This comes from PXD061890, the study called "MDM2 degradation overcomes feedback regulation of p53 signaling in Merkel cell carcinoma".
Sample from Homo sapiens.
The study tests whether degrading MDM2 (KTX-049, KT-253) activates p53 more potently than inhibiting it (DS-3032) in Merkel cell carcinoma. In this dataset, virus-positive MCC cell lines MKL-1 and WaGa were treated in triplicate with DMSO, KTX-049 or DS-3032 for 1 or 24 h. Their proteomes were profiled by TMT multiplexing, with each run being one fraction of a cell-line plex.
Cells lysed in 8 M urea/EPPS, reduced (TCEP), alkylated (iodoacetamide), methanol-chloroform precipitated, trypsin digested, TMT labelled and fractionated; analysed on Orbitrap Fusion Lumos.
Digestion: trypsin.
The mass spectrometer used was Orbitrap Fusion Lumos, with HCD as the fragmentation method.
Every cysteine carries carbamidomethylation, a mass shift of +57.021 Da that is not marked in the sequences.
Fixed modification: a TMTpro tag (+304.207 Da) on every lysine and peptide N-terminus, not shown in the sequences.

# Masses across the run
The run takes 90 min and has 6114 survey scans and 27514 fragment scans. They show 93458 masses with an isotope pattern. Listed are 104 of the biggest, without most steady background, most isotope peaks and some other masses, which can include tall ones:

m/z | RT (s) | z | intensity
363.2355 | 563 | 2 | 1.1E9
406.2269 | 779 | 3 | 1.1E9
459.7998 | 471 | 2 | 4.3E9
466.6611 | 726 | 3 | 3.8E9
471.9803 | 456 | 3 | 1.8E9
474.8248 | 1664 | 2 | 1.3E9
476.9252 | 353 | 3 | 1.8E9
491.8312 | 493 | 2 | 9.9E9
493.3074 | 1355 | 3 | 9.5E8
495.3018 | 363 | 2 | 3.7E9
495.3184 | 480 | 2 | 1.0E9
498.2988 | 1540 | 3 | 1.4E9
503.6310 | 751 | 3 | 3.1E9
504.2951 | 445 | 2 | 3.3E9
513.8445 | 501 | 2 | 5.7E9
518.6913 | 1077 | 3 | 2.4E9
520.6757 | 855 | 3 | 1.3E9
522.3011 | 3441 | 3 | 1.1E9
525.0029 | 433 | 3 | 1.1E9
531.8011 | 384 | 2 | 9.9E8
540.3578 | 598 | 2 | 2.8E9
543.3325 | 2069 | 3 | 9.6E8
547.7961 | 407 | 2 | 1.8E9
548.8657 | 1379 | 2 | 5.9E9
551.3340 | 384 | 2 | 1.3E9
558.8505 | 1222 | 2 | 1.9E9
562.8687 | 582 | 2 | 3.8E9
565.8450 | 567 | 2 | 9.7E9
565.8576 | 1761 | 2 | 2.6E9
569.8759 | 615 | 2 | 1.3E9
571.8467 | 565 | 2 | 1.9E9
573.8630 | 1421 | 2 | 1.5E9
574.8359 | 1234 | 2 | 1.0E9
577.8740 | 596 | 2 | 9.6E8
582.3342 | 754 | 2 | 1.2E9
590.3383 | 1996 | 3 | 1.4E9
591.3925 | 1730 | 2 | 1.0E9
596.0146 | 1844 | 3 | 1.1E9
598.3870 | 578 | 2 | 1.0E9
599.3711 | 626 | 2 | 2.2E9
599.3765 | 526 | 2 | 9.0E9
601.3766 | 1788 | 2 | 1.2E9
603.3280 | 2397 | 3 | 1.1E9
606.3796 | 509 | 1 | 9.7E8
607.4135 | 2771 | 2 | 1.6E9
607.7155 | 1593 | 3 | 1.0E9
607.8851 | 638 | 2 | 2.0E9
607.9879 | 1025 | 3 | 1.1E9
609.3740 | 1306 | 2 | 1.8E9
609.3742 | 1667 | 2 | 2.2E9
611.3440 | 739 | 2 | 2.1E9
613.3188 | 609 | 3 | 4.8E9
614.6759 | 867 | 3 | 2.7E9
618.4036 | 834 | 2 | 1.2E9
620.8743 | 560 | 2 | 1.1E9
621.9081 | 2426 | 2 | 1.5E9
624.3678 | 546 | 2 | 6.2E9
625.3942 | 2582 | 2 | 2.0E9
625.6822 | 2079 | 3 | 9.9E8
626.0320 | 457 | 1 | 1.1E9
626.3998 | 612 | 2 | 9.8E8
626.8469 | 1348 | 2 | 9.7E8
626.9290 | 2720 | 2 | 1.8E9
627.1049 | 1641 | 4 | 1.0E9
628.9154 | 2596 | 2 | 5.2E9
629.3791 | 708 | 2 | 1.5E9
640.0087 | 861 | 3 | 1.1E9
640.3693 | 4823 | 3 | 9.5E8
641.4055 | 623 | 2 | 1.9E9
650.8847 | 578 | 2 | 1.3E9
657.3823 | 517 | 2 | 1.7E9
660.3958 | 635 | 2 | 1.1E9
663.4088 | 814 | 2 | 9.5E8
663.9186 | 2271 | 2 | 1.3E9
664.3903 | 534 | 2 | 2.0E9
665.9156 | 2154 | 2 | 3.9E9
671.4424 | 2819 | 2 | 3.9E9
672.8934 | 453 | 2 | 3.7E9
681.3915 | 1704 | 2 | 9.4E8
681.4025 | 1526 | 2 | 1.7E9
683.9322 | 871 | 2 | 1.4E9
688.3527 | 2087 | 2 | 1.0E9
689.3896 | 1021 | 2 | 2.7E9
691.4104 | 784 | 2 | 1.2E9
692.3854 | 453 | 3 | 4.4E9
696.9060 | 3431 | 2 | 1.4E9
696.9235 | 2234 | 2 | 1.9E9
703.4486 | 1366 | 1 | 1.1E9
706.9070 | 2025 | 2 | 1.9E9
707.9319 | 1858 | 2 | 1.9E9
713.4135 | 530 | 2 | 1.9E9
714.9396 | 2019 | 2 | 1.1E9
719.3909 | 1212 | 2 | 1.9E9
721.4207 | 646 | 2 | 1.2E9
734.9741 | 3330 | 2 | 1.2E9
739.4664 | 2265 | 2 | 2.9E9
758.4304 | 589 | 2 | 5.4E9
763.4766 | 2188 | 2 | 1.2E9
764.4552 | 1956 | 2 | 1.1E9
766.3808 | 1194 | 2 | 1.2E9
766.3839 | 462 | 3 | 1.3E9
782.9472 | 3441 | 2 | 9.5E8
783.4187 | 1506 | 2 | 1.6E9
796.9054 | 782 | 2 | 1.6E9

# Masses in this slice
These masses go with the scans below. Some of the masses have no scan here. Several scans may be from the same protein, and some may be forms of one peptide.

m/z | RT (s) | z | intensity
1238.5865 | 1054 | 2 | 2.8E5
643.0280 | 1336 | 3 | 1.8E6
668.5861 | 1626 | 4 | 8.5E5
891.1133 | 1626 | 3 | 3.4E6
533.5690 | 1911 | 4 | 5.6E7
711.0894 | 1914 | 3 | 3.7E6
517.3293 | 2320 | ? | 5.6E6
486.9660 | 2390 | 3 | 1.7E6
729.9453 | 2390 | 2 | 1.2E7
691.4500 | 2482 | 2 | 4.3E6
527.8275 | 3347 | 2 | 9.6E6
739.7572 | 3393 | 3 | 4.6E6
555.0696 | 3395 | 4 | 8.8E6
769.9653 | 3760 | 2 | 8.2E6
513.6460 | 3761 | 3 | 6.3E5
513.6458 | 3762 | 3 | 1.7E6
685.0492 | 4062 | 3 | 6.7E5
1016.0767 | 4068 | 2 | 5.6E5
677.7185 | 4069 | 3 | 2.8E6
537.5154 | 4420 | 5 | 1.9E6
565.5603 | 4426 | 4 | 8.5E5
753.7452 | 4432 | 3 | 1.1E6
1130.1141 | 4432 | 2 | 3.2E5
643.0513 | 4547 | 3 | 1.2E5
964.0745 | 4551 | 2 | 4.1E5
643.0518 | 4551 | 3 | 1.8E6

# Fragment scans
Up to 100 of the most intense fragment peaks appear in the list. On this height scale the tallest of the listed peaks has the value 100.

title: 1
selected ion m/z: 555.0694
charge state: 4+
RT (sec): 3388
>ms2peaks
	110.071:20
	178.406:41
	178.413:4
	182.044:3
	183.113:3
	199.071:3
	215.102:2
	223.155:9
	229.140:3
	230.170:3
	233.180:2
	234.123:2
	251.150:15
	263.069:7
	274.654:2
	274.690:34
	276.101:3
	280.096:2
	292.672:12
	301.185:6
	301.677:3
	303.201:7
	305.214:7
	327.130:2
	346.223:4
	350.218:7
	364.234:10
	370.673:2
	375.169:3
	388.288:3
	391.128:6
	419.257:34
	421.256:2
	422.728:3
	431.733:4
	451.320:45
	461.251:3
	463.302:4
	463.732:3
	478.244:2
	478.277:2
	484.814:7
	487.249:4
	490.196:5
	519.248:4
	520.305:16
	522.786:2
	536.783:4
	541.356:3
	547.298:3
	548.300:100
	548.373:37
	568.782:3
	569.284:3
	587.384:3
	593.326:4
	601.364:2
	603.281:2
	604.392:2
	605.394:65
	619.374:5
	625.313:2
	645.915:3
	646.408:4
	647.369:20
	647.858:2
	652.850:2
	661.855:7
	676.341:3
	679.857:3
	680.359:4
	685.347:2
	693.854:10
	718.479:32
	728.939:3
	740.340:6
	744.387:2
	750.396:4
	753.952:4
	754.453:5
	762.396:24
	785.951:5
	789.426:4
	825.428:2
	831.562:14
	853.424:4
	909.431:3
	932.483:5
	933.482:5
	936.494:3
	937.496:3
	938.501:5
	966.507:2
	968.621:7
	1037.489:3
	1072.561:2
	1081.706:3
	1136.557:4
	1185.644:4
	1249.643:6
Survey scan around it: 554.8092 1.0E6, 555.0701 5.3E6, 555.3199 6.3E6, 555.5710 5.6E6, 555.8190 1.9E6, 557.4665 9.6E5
Fragment matches: b2 548.300; y3 605.394; y1 451.320; y2 548.373; y2(2+) 274.690; b1 419.257; y4 718.479; b4 762.396; immonium H 110.071; b3 647.369; a2 520.305; int. LH 251.150; y5 831.562; int. LHL 364.234; b9(2+) 693.854; int. LH-CO 223.155; int. VLH 350.218; y3(2+) 303.201; tag ion 305.214; y6 968.621; y6(2+) 484.814; int. DM[+15.9949] 263.069; b8 1249.643; int. DM[+15.9949]Q 391.128; int. VDM[+15.9949]Q 490.196; a3 619.374; y11(2+) 785.951; y11-CH4SO(2+)+i 754.453; int. VLHL 463.302; y9-NH3(2+) 646.408; y11-CH4SO(2+) 753.952; b10(2+) 750.396; b7 1136.557; b8-CH4SO 1185.644; b5 909.431; b6 1037.489; y3-H2O 587.384; y7(2+) 541.356; y7 1081.706; int. M[+15.9949]Q 276.101; int. M[+15.9949]QV 375.169; int. VD 215.102; b9-NH3(2+) 685.347; int. QVLH 478.277; b4-H2O 744.387; int. HLLG 421.256; b7-CH4SO 1072.561
Candidates: {"NEVDM[+15.9949]QVLHLLGPK": "firm"}
From: Glutamine--tRNA ligase (QARS1, P47897)

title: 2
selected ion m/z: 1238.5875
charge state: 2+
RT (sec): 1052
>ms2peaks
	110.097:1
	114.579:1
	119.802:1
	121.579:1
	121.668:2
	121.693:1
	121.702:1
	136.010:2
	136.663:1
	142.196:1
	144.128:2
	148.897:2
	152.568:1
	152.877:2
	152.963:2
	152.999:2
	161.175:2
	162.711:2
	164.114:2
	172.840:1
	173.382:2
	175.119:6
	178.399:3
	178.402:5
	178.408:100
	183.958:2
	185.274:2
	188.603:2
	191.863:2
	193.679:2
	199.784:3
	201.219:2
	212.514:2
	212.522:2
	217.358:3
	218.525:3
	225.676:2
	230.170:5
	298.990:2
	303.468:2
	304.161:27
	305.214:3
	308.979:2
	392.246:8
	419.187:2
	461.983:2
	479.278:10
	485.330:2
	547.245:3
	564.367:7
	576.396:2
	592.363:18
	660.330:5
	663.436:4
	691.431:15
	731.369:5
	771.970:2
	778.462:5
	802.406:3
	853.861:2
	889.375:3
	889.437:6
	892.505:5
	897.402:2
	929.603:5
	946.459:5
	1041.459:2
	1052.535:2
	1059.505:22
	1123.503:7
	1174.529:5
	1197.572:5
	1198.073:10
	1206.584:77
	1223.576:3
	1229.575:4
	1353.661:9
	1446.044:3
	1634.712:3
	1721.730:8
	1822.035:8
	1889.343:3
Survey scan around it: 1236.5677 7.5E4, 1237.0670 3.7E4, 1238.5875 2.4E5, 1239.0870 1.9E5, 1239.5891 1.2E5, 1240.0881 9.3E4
Fragment matches: prec-CH4SO(2+) 1206.584; y2 304.161; y10-CH4SO 1059.505; b3 592.363; b4 691.431; b2 479.278; b10 1353.661; y16-CH4SO 1721.730; b1 392.246; y10 1123.503; a3 564.367; y1 175.119; y8 889.437; y6 731.369; b5 778.462; b6 892.505; y11-CH4SO 1174.529; y5 660.330; prec-H2O(2+) 1229.575; a4 663.436; y7 802.406; tag ion 305.214; y4 547.245; y15-CH4SO 1634.712; y3 419.187; b7 1052.535
Candidates: {"SSIVSNCSVDSM[+15.9949]SAALQDER": "firm"}
From: Rap guanine nucleotide exchange factor 6 (RAPGEF6, Q8TEU7)

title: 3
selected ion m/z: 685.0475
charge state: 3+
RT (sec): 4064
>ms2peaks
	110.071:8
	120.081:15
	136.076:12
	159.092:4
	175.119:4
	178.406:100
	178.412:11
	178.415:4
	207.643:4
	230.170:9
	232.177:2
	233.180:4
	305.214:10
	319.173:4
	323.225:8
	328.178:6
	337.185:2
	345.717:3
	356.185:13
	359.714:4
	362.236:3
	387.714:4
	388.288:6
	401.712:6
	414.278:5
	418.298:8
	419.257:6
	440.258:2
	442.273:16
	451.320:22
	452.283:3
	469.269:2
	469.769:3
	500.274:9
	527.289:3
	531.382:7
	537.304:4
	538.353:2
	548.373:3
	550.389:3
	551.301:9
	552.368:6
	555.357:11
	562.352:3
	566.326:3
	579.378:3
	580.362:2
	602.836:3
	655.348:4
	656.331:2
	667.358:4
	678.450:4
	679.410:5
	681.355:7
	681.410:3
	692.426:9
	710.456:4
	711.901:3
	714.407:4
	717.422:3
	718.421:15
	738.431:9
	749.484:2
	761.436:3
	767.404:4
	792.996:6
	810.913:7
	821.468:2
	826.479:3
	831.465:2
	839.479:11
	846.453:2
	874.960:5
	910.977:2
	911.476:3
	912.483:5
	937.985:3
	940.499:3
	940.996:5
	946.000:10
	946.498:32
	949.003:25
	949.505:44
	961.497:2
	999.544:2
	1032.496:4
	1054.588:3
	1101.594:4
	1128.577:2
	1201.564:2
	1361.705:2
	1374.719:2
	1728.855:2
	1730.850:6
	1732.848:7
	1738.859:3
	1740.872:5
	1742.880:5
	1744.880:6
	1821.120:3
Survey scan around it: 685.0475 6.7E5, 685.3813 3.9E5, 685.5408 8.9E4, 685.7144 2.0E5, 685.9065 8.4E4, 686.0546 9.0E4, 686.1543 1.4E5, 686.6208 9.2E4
Fragment matches: y1 451.320; immonium F 120.081; tag ion 305.214; y7(2+) 500.274; y4 692.426; b4 679.410; b5 826.479; b3 566.326; b1 362.236; b7 1054.588; y13(2+) 846.453; b10 1361.705; y10 1374.719; y7 999.544; y2 538.353; y8 1128.577
Candidates: {"GFGIFVEGVEPGSK with a sodium ion in place of a proton (+21.982 Da); the site is not settled": "tentative"}
From: Rap guanine nucleotide exchange factor 6 (RAPGEF6, Q8TEU7), if the peptide is right

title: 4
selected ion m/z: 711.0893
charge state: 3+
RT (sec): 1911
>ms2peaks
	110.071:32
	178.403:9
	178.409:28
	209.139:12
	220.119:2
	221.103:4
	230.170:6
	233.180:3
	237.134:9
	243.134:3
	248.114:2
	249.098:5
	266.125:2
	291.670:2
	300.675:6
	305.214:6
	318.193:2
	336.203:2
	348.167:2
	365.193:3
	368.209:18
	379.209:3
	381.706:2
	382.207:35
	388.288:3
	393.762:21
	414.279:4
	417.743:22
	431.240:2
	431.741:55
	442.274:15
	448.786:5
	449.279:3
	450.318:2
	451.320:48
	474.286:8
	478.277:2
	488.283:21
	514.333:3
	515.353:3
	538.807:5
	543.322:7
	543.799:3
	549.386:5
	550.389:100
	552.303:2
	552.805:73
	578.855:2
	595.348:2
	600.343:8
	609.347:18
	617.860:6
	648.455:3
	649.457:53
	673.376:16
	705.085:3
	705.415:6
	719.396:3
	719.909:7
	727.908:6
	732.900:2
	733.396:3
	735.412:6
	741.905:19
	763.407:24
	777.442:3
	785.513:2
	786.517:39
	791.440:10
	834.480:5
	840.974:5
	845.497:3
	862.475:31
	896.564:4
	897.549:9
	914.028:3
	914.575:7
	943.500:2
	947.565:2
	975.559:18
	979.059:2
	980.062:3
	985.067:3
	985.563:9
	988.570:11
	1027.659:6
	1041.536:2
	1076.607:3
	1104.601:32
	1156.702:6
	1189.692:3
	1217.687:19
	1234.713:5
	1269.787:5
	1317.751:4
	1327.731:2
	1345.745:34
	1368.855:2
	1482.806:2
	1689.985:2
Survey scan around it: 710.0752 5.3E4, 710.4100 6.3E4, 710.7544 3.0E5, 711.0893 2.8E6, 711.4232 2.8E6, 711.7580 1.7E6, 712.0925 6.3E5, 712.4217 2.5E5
Fragment matches: y2 550.389; b7(2+) 552.805; b5(2+) 431.741; y3 649.457; y1 451.320; y4 786.517; b4(2+) 382.207; b9 1345.745; immonium H 110.071; b7 1104.601; b5 862.475; b4 763.407; b6(2+) 488.283; y4(2+) 393.762; b10(2+) 741.905; b8 1217.687; b8(2+) 609.347; b6 975.559; b9(2+) 673.376; b1 442.274; int. HV-CO 209.139; b11(2+) 791.440; y5-NH3 897.549; int. HV 237.134; b3 600.343; y5 914.575; b2 543.322; y6 1027.659; y7 1156.702; tag ion 305.214; a4 735.412; prec-NH3(3+) 705.415; b3(2+) 300.675; b12(2+) 840.974; a5 834.480; y8 1269.787; a9 1317.751; a1 414.279; int. LQH 379.209; b10-NH3(2+) 733.396; int. QHV 365.193; a7 1076.607; int. IE 243.134; y12(2+) 845.497; prec-H2O(3+) 705.085; a8 1189.692; y6(2+) 514.333; b7-H2O(2+) 543.799; y5-NH3(2+) 449.279; b9-H2O 1327.731; b10-H2O(2+) 732.900; int. HVV 336.203; a6 947.565; y7(2+) 578.855; int. QH 266.125; int. LQHV 478.277; b10 1482.806; y12 1689.985; b3-H2O(2+) 291.670; y9 1368.855
Candidates: {"HTGYVIELQHVVK": "firm"}
From: Glutamine--tRNA ligase (QARS1, P47897)

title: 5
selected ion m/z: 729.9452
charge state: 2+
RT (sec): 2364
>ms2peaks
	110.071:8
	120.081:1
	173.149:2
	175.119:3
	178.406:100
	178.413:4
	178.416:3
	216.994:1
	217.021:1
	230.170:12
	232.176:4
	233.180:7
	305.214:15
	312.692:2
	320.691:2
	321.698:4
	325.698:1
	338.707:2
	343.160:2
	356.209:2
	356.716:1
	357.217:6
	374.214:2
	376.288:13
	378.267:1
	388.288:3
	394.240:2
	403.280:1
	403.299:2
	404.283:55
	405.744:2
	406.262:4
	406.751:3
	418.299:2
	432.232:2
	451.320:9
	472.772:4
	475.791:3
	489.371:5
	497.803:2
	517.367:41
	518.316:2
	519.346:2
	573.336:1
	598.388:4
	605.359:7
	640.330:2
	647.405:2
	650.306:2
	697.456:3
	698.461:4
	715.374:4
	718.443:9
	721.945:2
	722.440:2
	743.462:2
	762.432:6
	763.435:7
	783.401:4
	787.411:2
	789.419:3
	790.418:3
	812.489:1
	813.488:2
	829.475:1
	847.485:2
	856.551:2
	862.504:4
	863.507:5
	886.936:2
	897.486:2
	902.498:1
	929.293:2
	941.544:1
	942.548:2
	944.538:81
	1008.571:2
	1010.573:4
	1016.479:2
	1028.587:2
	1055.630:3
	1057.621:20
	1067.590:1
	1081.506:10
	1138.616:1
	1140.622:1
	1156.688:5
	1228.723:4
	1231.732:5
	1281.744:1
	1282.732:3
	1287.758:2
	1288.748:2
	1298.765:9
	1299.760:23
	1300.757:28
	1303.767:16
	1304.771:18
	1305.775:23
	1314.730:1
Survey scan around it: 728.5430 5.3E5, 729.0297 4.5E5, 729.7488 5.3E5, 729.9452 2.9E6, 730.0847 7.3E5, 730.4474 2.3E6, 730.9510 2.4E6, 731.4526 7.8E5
Fragment matches: tag ion 305.214; y1 451.320; b4 762.432; b1 406.262; y2 598.388; y3 697.456; b2 519.346; y6-H2O(2+) 518.316; b3 647.405; b6 1008.571; immonium F 120.081; y4 812.489; a1 378.267
Candidates: {"TIQDVFK": "good"}
From: Germinal-center associated nuclear protein (MCM3AP, O60318)

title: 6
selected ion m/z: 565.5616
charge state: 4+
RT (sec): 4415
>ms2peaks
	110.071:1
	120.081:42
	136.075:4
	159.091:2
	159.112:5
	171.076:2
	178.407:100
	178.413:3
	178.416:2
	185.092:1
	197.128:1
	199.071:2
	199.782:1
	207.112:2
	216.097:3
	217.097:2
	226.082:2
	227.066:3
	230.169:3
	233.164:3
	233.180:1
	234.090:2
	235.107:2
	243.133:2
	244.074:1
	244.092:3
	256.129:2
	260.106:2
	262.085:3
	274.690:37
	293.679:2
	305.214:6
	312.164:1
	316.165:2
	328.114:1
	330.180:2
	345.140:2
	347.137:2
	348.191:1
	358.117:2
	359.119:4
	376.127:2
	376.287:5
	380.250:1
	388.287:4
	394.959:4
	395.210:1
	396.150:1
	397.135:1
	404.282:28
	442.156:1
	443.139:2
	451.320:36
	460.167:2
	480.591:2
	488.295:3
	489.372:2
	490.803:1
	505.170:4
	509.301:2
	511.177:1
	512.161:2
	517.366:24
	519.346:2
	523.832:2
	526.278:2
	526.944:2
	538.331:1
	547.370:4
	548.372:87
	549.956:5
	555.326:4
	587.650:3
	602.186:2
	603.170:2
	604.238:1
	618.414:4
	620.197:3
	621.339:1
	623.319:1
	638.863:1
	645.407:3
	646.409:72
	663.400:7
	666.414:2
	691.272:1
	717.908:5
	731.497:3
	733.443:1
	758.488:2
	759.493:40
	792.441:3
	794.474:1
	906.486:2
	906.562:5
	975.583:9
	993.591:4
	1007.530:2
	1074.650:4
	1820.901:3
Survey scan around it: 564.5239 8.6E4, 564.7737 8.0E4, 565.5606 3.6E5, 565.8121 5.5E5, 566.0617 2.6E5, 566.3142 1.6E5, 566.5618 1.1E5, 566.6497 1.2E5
Fragment matches: y2 548.372; b3 646.409; immonium F 120.081; b4 759.493; y2(2+) 274.690; y1 451.320; b1 404.282; b2 517.366; b6-H2O 975.583; y3 663.400; tag ion 305.214; b5 906.562; a1 376.287; b6 993.591; a3 618.414; int. CTNE 505.170; int. NED 359.119; b7-H2O 1074.650; int. CT 262.085; a4 731.497; int. TN 216.097; int. NE 244.092; y4 792.441; int. IE 243.133; int. CTN 376.127; int. LFS-H2O 330.180; int. FS-H2O 217.097; int. CTN-H2O 358.117; int. CT-CO 234.090; int. FS-CO 207.112; y6 1007.530; int. VC 260.106; y5 906.486; int. SVC 347.137; int. TNE 345.140; int. TNED 460.167; int. FS 235.107; int. NE-H2O 226.082; a2 489.372; int. LFS 348.191; int. CT-H2O 244.074
Candidates: {"VIELFSVCTNEDPK": "firm"}
From: Lymphokine-activated killer T-cell-originated protein kinase (PBK, Q96KB5)

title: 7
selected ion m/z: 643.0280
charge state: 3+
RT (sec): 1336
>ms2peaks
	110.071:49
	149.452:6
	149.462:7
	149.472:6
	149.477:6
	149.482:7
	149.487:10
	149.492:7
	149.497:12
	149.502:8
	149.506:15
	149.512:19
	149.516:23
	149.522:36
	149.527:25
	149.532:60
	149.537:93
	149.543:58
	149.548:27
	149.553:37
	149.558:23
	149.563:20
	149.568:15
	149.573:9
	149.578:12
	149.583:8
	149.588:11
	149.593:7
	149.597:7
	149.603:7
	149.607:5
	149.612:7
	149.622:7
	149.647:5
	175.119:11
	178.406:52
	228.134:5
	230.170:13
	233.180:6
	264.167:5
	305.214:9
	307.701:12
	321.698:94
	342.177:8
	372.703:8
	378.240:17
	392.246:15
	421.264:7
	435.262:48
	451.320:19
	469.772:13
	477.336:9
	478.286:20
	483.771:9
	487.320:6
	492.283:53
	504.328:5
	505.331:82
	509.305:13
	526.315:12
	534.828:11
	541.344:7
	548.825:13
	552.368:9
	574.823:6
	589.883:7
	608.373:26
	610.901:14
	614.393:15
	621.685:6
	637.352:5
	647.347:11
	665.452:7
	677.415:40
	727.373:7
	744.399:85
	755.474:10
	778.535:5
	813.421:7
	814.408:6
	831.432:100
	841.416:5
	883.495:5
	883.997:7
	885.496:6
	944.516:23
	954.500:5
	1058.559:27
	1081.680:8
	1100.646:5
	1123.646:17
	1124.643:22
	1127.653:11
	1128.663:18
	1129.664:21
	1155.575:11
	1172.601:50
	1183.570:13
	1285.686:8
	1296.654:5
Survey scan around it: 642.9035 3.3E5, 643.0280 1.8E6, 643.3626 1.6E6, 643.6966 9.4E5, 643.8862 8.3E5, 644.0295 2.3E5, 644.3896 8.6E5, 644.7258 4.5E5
Fragment matches: y8 831.432; b3(2+) 321.698; y7 744.399; b2 505.331; b6(2+) 492.283; y11 1172.601; immonium H 110.071; b5(2+) 435.262; y10 1058.559; y9 944.516; b4(2+) 378.240; a3 614.393; b1 392.246; b7(2+) 548.825; y6 647.347; y11-NH3 1155.575; y1 175.119; b4 755.474; b6-NH3(2+) 483.771; tag ion 305.214; a2 477.336; y7(2+) 372.703; int. INN 342.177; y12 1285.686; y8-H2O 813.421; y7-NH3 727.373; b2-H2O 487.320; y8-NH3 814.408; prec-NH3(3+) 637.352; int. IN 228.134
Candidates: {"SLHINNISPGNTISR": "firm"}
From: Ras and EF-hand domain-containing protein (RASEF, Q8IZ41)

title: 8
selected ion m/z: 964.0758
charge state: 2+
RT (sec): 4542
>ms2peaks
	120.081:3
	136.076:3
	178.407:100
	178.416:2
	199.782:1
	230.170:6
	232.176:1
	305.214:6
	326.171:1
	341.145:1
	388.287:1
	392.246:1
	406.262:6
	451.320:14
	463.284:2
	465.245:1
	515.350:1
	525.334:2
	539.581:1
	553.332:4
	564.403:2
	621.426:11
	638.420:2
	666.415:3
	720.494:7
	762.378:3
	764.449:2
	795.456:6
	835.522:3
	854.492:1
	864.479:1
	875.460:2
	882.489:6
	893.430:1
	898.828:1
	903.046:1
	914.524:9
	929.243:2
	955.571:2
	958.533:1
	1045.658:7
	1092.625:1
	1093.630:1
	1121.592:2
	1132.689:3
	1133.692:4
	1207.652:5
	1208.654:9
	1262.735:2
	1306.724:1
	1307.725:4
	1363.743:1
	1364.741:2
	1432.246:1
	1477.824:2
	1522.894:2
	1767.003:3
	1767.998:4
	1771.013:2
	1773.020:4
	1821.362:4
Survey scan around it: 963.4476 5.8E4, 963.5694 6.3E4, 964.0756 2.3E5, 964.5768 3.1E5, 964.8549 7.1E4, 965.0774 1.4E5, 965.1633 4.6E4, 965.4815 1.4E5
Fragment matches: y1 451.320; y3 621.426; y7 1045.658; y4 720.494; b5 882.489; b1 406.262; b4 795.456; tag ion 305.214; b8 1207.652; b2 553.332; y8+i 1133.692; y8 1132.689; b3 666.415; immonium F 120.081; y5 835.522; y2 564.403; a2 525.334; a3 638.420; b9 1306.724; int. PLD 326.171; b7+i 1093.630; b5-H2O 864.479; b7 1092.625; b10 1363.743; a5 854.492
Candidates: {"TFLESPLDVGIK": "firm"}
From: Rap guanine nucleotide exchange factor 6 (RAPGEF6, Q8TEU7)

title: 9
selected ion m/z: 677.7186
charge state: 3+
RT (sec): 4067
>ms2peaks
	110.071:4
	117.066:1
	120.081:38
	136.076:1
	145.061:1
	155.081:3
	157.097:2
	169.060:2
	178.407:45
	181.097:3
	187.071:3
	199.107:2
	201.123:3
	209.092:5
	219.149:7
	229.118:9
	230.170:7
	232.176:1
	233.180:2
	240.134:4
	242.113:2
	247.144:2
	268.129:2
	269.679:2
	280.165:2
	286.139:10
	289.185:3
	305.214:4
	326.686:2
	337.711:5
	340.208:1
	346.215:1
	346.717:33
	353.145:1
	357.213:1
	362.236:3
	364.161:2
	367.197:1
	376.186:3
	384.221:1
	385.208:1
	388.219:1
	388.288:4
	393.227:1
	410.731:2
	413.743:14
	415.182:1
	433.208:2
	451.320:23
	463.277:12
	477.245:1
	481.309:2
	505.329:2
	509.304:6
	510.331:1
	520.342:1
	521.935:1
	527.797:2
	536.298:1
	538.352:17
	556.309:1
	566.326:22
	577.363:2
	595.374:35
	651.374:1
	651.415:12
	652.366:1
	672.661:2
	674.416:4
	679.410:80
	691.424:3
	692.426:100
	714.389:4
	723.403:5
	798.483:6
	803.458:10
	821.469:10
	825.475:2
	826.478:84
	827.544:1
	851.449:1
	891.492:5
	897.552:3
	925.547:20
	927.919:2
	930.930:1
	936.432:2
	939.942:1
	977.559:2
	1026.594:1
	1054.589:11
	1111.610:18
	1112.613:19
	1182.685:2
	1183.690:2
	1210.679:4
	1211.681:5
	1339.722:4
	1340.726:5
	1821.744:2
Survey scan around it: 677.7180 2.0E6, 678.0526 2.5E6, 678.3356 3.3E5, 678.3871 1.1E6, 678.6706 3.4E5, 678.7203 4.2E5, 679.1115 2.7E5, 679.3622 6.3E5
Fragment matches: y4 692.426; b5 826.478; b4 679.410; immonium F 120.081; y3 595.374; y4(2+) 346.717; y1 451.320; b3 566.326; b6 925.547; b8+i 1112.613; b8 1111.610; y2 538.352; a4 651.415; b7 1054.589; y5-H2O 803.458; int. VEG 286.139; y5 821.469; int. VE 229.118; int. FV-CO 219.149; a5 798.483; b2 509.304; b10+i 1340.726; b9+i 1211.681; y4-H2O(2+) 337.711; b9 1210.679; tag ion 305.214; b10 1339.722; y4-H2O 674.416; b1 362.236; a6 897.552; int. PG 155.081; int. VE-CO 201.123; int. FVE 376.186; int. EG 187.071; y3-H2O(2+) 289.185; int. EG-H2O 169.060; int. FVEG 433.208; y3-H2O 577.363; y2(2+) 269.679; a9+i 1183.690; int. PGS 242.113; int. FV 247.144; y7 977.559; a9 1182.685; int. GV 157.097; a2 481.309; int. VEG-H2O 268.129; y2-H2O 520.342; int. GS-CO 117.066; a7 1026.594; int. EGVE 415.182; int. VEGV 385.208; int. GS 145.061
Candidates: {"GFGIFVEGVEPGSK": "firm"}
From: Rap guanine nucleotide exchange factor 6 (RAPGEF6, Q8TEU7)

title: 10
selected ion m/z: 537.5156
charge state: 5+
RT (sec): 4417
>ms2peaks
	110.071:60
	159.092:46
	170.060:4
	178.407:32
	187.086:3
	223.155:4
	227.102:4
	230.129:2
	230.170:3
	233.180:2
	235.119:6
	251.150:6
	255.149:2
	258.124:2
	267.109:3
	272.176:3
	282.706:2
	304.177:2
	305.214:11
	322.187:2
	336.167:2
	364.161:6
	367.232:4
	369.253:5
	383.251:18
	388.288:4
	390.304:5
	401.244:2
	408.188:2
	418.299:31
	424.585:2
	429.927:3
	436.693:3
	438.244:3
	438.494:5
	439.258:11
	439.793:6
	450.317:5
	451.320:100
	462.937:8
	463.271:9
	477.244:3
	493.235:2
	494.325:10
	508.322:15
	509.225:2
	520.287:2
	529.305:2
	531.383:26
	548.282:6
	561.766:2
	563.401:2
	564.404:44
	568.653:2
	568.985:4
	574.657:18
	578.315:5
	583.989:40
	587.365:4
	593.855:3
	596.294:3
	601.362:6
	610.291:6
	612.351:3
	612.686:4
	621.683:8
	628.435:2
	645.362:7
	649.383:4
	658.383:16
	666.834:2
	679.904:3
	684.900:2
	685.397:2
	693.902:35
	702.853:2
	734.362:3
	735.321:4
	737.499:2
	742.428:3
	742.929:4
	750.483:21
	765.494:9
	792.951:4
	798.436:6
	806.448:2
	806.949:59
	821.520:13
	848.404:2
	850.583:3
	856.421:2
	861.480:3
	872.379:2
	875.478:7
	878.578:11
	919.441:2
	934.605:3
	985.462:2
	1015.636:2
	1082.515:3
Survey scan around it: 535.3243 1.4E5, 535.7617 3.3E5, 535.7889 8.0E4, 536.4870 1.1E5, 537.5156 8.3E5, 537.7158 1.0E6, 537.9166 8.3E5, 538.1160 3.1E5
Fragment matches: y1 451.320; immonium H 110.071; b11(2+) 806.949; immonium W 159.092; y2 564.404; b12(3+) 583.989; b9(2+) 693.902; b1 418.299; b2 531.383; y3 750.483; b4(2+) 383.251; b8(2+) 658.383; b6(2+) 508.322; y4 821.520; b5 878.578; b8(3+) 439.258; tag ion 305.214; b4 765.494; b9(3+)+i 463.271; b9(3+) 462.937; b13(3+) 621.683; b12(2+) 875.478; b14(3+) 645.362; b5(2+) 439.793; b7(2+) 601.362; int. HL 251.150; int. PEHLA 548.282; int. PH 235.119; b11-NH3(2+) 798.436; int. PEH 364.161; a1 390.304; int. PE 227.102; b10(2+)+i 742.929; y8(2+) 649.383; int. HL-CO 223.155; y3-NH3(2+) 367.232; a5 850.583; int. PEHL 477.244; int. PEHLAW 734.362; b10(2+) 742.428; y5 934.605; int. EH 267.109; int. AW 258.124; y9(2+)+i 685.397; y9(2+) 684.900; b6 1015.636; b7(3+) 401.244; b3 628.435; a4 737.499; int. HWNA 509.225; y2(2+) 282.706; int. AW-CO 230.129; int. HLA 322.187
Candidates: {"LLPHLHWNAPEHLAWLK": "firm"}
From: Germinal-center associated nuclear protein (MCM3AP, O60318)

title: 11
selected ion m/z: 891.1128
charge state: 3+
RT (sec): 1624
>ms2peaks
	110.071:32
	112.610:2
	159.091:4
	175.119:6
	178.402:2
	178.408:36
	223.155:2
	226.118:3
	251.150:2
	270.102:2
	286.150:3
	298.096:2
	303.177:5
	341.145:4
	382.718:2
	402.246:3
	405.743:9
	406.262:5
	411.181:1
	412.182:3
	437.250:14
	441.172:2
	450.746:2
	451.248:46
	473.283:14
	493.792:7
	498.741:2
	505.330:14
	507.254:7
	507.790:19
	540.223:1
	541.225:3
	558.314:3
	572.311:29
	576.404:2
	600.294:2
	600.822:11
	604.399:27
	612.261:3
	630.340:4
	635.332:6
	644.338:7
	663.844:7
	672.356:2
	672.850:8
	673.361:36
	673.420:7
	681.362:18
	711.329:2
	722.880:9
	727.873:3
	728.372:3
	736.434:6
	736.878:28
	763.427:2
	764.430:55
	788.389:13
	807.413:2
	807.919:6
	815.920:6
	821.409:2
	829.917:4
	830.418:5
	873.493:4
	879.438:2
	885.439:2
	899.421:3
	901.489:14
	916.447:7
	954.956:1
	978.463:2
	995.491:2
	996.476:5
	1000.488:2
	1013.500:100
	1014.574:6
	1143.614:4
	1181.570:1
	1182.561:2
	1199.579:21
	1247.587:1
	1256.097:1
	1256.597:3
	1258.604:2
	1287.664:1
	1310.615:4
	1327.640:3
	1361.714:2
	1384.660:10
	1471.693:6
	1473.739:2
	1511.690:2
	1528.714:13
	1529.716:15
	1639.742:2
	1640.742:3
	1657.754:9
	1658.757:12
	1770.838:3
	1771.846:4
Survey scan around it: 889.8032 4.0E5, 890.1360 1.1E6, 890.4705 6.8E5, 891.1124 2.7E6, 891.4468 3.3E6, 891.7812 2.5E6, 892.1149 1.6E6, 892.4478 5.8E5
Fragment matches: y9 1013.500; b4 764.430; b5(2+) 451.248; y6 673.361; immonium H 110.071; b7(2+) 572.311; b11(2+) 736.878; b3 604.399; y10 1199.579; b6(2+) 507.790; y14+i 1529.716; y4 473.283; b5 901.489; b2 505.330; y14 1528.714; y7 788.389; y15+i 1658.757; b8(2+) 600.822; y12 1384.660; y15 1657.754; b10(2+) 672.850; y8 916.447; y9(2+) 507.254; b10-H2O(2+) 663.844; b9(2+) 644.338; b9-H2O(2+) 635.332; y1 175.119; a4 736.434; b6 1014.574; y13 1471.693; y2 303.177; y9-NH3 996.476; b12(2+)+i 830.418; b1 406.262; a5 873.493; immonium W 159.091; b7 1143.614; y16+i 1771.846; int. PQD 341.145; b12(2+) 829.917; y11-NH3 1310.615; int. PQDAE 541.225; b11-H2O(2+)+i 728.372; y11 1327.640; y2-NH3 286.150; b11-H2O(2+) 727.873; y3 402.246; y16 1770.838; int. PQDAEA 612.261; y8-NH3 899.421; y15-NH3 1640.742; int. PQ 226.118; int. PQDA 412.182; y15-H2O 1639.742; prec-NH3(3+) 885.439; int. CH 298.096; int. HL 251.150; a3 576.404; y9-H2O 995.491; b12-NH3(2+) 821.409; y10-NH3 1182.561; int. HL-CO 223.155; y10(2+) 600.294; int. CH-CO 270.102; y14-NH3 1511.690; y9-NH3(2+) 498.741; int. CHL 411.181; b9 1287.664; y10-H2O 1181.570; int. CHLE 540.223
Candidates: {"TVVCHLEGSGQWPQDAEAVQR": "firm"}
From: Nucleolar protein 6 (NOL6, Q9H6R4)

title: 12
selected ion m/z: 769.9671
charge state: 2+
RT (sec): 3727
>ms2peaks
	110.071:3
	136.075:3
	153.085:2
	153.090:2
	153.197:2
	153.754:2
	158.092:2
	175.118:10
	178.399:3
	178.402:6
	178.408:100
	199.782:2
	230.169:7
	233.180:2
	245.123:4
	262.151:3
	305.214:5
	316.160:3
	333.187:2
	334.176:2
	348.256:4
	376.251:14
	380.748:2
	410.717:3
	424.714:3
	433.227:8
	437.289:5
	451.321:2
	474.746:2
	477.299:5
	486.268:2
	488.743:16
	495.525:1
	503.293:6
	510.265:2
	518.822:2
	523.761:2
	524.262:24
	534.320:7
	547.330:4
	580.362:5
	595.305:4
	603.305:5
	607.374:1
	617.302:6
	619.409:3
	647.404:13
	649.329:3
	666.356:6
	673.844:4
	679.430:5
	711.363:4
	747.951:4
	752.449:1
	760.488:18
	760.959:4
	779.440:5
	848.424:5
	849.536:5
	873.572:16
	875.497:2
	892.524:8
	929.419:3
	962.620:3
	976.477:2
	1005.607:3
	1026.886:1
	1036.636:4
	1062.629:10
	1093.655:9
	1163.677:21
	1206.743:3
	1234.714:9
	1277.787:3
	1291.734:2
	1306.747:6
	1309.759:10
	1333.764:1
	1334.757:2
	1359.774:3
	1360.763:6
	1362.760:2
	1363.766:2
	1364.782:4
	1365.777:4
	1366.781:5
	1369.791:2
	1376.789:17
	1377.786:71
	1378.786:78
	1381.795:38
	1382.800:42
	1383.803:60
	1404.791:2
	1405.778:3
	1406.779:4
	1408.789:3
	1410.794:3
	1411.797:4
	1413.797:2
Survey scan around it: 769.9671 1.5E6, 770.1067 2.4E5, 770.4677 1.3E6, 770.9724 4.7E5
Fragment matches: y11 1163.677; b5 760.488; b6 873.572; b1 376.251; b4 647.404; y10 1062.629; y1 175.118; b8 1093.655; y8 892.524; b3 534.320; y6 666.356; y5 503.293; y7 779.440; tag ion 305.214; b2 477.299; a1 348.256; b7 1036.636; prec-H2O(2+) 760.959; y2-NH3 245.123; y3-NH3 316.160; y9 1005.607; b9 1206.743; immonium Y 136.075; a4 619.409; y2 262.151; b10 1277.787; y6-NH3 649.329; y1-NH3 158.092; y3 333.187; int. LYG 334.176; y5-NH3 486.268; y8-NH3 875.497
Candidates: {"ATGILLYGLASR": "firm"}
From: Glutamine--tRNA ligase (QARS1, P47897)

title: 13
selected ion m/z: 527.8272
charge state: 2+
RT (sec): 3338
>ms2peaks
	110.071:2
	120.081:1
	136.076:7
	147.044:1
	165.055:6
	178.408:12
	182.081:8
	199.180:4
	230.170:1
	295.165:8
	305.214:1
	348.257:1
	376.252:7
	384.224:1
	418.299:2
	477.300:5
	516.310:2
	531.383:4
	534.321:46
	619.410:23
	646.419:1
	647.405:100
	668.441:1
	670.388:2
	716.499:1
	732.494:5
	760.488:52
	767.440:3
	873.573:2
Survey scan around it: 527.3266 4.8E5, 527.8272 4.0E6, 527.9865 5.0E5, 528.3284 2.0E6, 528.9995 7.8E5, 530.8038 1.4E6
Relative to scan 12, the neutral mass is about 484.28 Da lighter. The peaks in common include that scan's b1, b2, b3, b4, b5 and b6. Moved by the same mass: scan 12's y6 to 182.081 (y1 here), y7 to 295.165 (y2 here).
Fragment matches: b4 647.405; b5 760.488; b3 534.321; a4 619.410; y2 295.165; y1 182.081; immonium Y 136.076; b1 376.252; a5 732.494; b2 477.300; b6 873.573; b3-H2O 516.310; tag ion 305.214; a1 348.257
Candidates: {"ATGILLY": "firm"}
From: Glutamine--tRNA ligase (QARS1, P47897)

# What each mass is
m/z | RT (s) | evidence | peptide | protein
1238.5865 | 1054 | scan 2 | SSIVSNCSVDSM[+15.9949]SAALQDER | RAPGEF6
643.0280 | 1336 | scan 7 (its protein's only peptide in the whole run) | SLHINNISPGNTISR | RASEF (rests on one peptide)
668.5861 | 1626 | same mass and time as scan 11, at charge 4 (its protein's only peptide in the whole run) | TVVCHLEGSGQWPQDAEAVQR | NOL6 (rests on one peptide)
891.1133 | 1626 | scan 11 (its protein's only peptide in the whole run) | TVVCHLEGSGQWPQDAEAVQR | NOL6 (rests on one peptide)
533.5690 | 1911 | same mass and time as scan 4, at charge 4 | HTGYVIELQHVVK | QARS1
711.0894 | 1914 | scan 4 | HTGYVIELQHVVK | QARS1
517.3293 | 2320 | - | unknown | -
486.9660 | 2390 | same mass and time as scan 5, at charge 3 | TIQDVFK | MCM3AP
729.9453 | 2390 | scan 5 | TIQDVFK | MCM3AP
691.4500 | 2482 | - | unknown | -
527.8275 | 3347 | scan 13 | ATGILLY | QARS1
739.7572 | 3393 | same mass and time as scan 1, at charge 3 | NEVDM[+15.9949]QVLHLLGPK | QARS1
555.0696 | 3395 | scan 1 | NEVDM[+15.9949]QVLHLLGPK | QARS1
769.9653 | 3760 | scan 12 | ATGILLYGLASR | QARS1
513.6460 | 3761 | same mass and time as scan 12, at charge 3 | ATGILLYGLASR | QARS1
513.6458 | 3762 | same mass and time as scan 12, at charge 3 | ATGILLYGLASR | QARS1
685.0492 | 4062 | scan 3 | GFGIFVEGVEPGSK, carrying a sodium ion in place of a proton (+21.982 Da) at an undetermined site (only a guess) | RAPGEF6, if the peptide is right
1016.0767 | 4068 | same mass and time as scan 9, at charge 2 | GFGIFVEGVEPGSK | RAPGEF6
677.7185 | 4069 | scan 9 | GFGIFVEGVEPGSK | RAPGEF6
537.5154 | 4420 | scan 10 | LLPHLHWNAPEHLAWLK | MCM3AP
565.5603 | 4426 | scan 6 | VIELFSVCTNEDPK | PBK
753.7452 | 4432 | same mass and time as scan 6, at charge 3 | VIELFSVCTNEDPK | PBK
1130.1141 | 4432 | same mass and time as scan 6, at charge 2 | VIELFSVCTNEDPK | PBK
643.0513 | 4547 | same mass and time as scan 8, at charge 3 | TFLESPLDVGIK | RAPGEF6
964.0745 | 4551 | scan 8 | TFLESPLDVGIK | RAPGEF6
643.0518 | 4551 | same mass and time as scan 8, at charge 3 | TFLESPLDVGIK | RAPGEF6

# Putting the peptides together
- Scans 1, 4, 12 and 13: 4 peptides of Glutamine--tRNA ligase (QARS1, P47897). These scans cover residues 51-62, 167-180 and 640-652 of its 775 residues.
- Scans 2, 8 and 9: 3 peptides of Rap guanine nucleotide exchange factor 6 (RAPGEF6, Q8TEU7). These scans cover residues 449-460, 553-566 and 1273-1292 of its 1601 residues. Scan 3 may belong here too.
- Scans 5 and 10: 2 peptides of Germinal-center associated nuclear protein (MCM3AP, O60318). These scans cover residues 341-347 and 1646-1662 of its 1980 residues.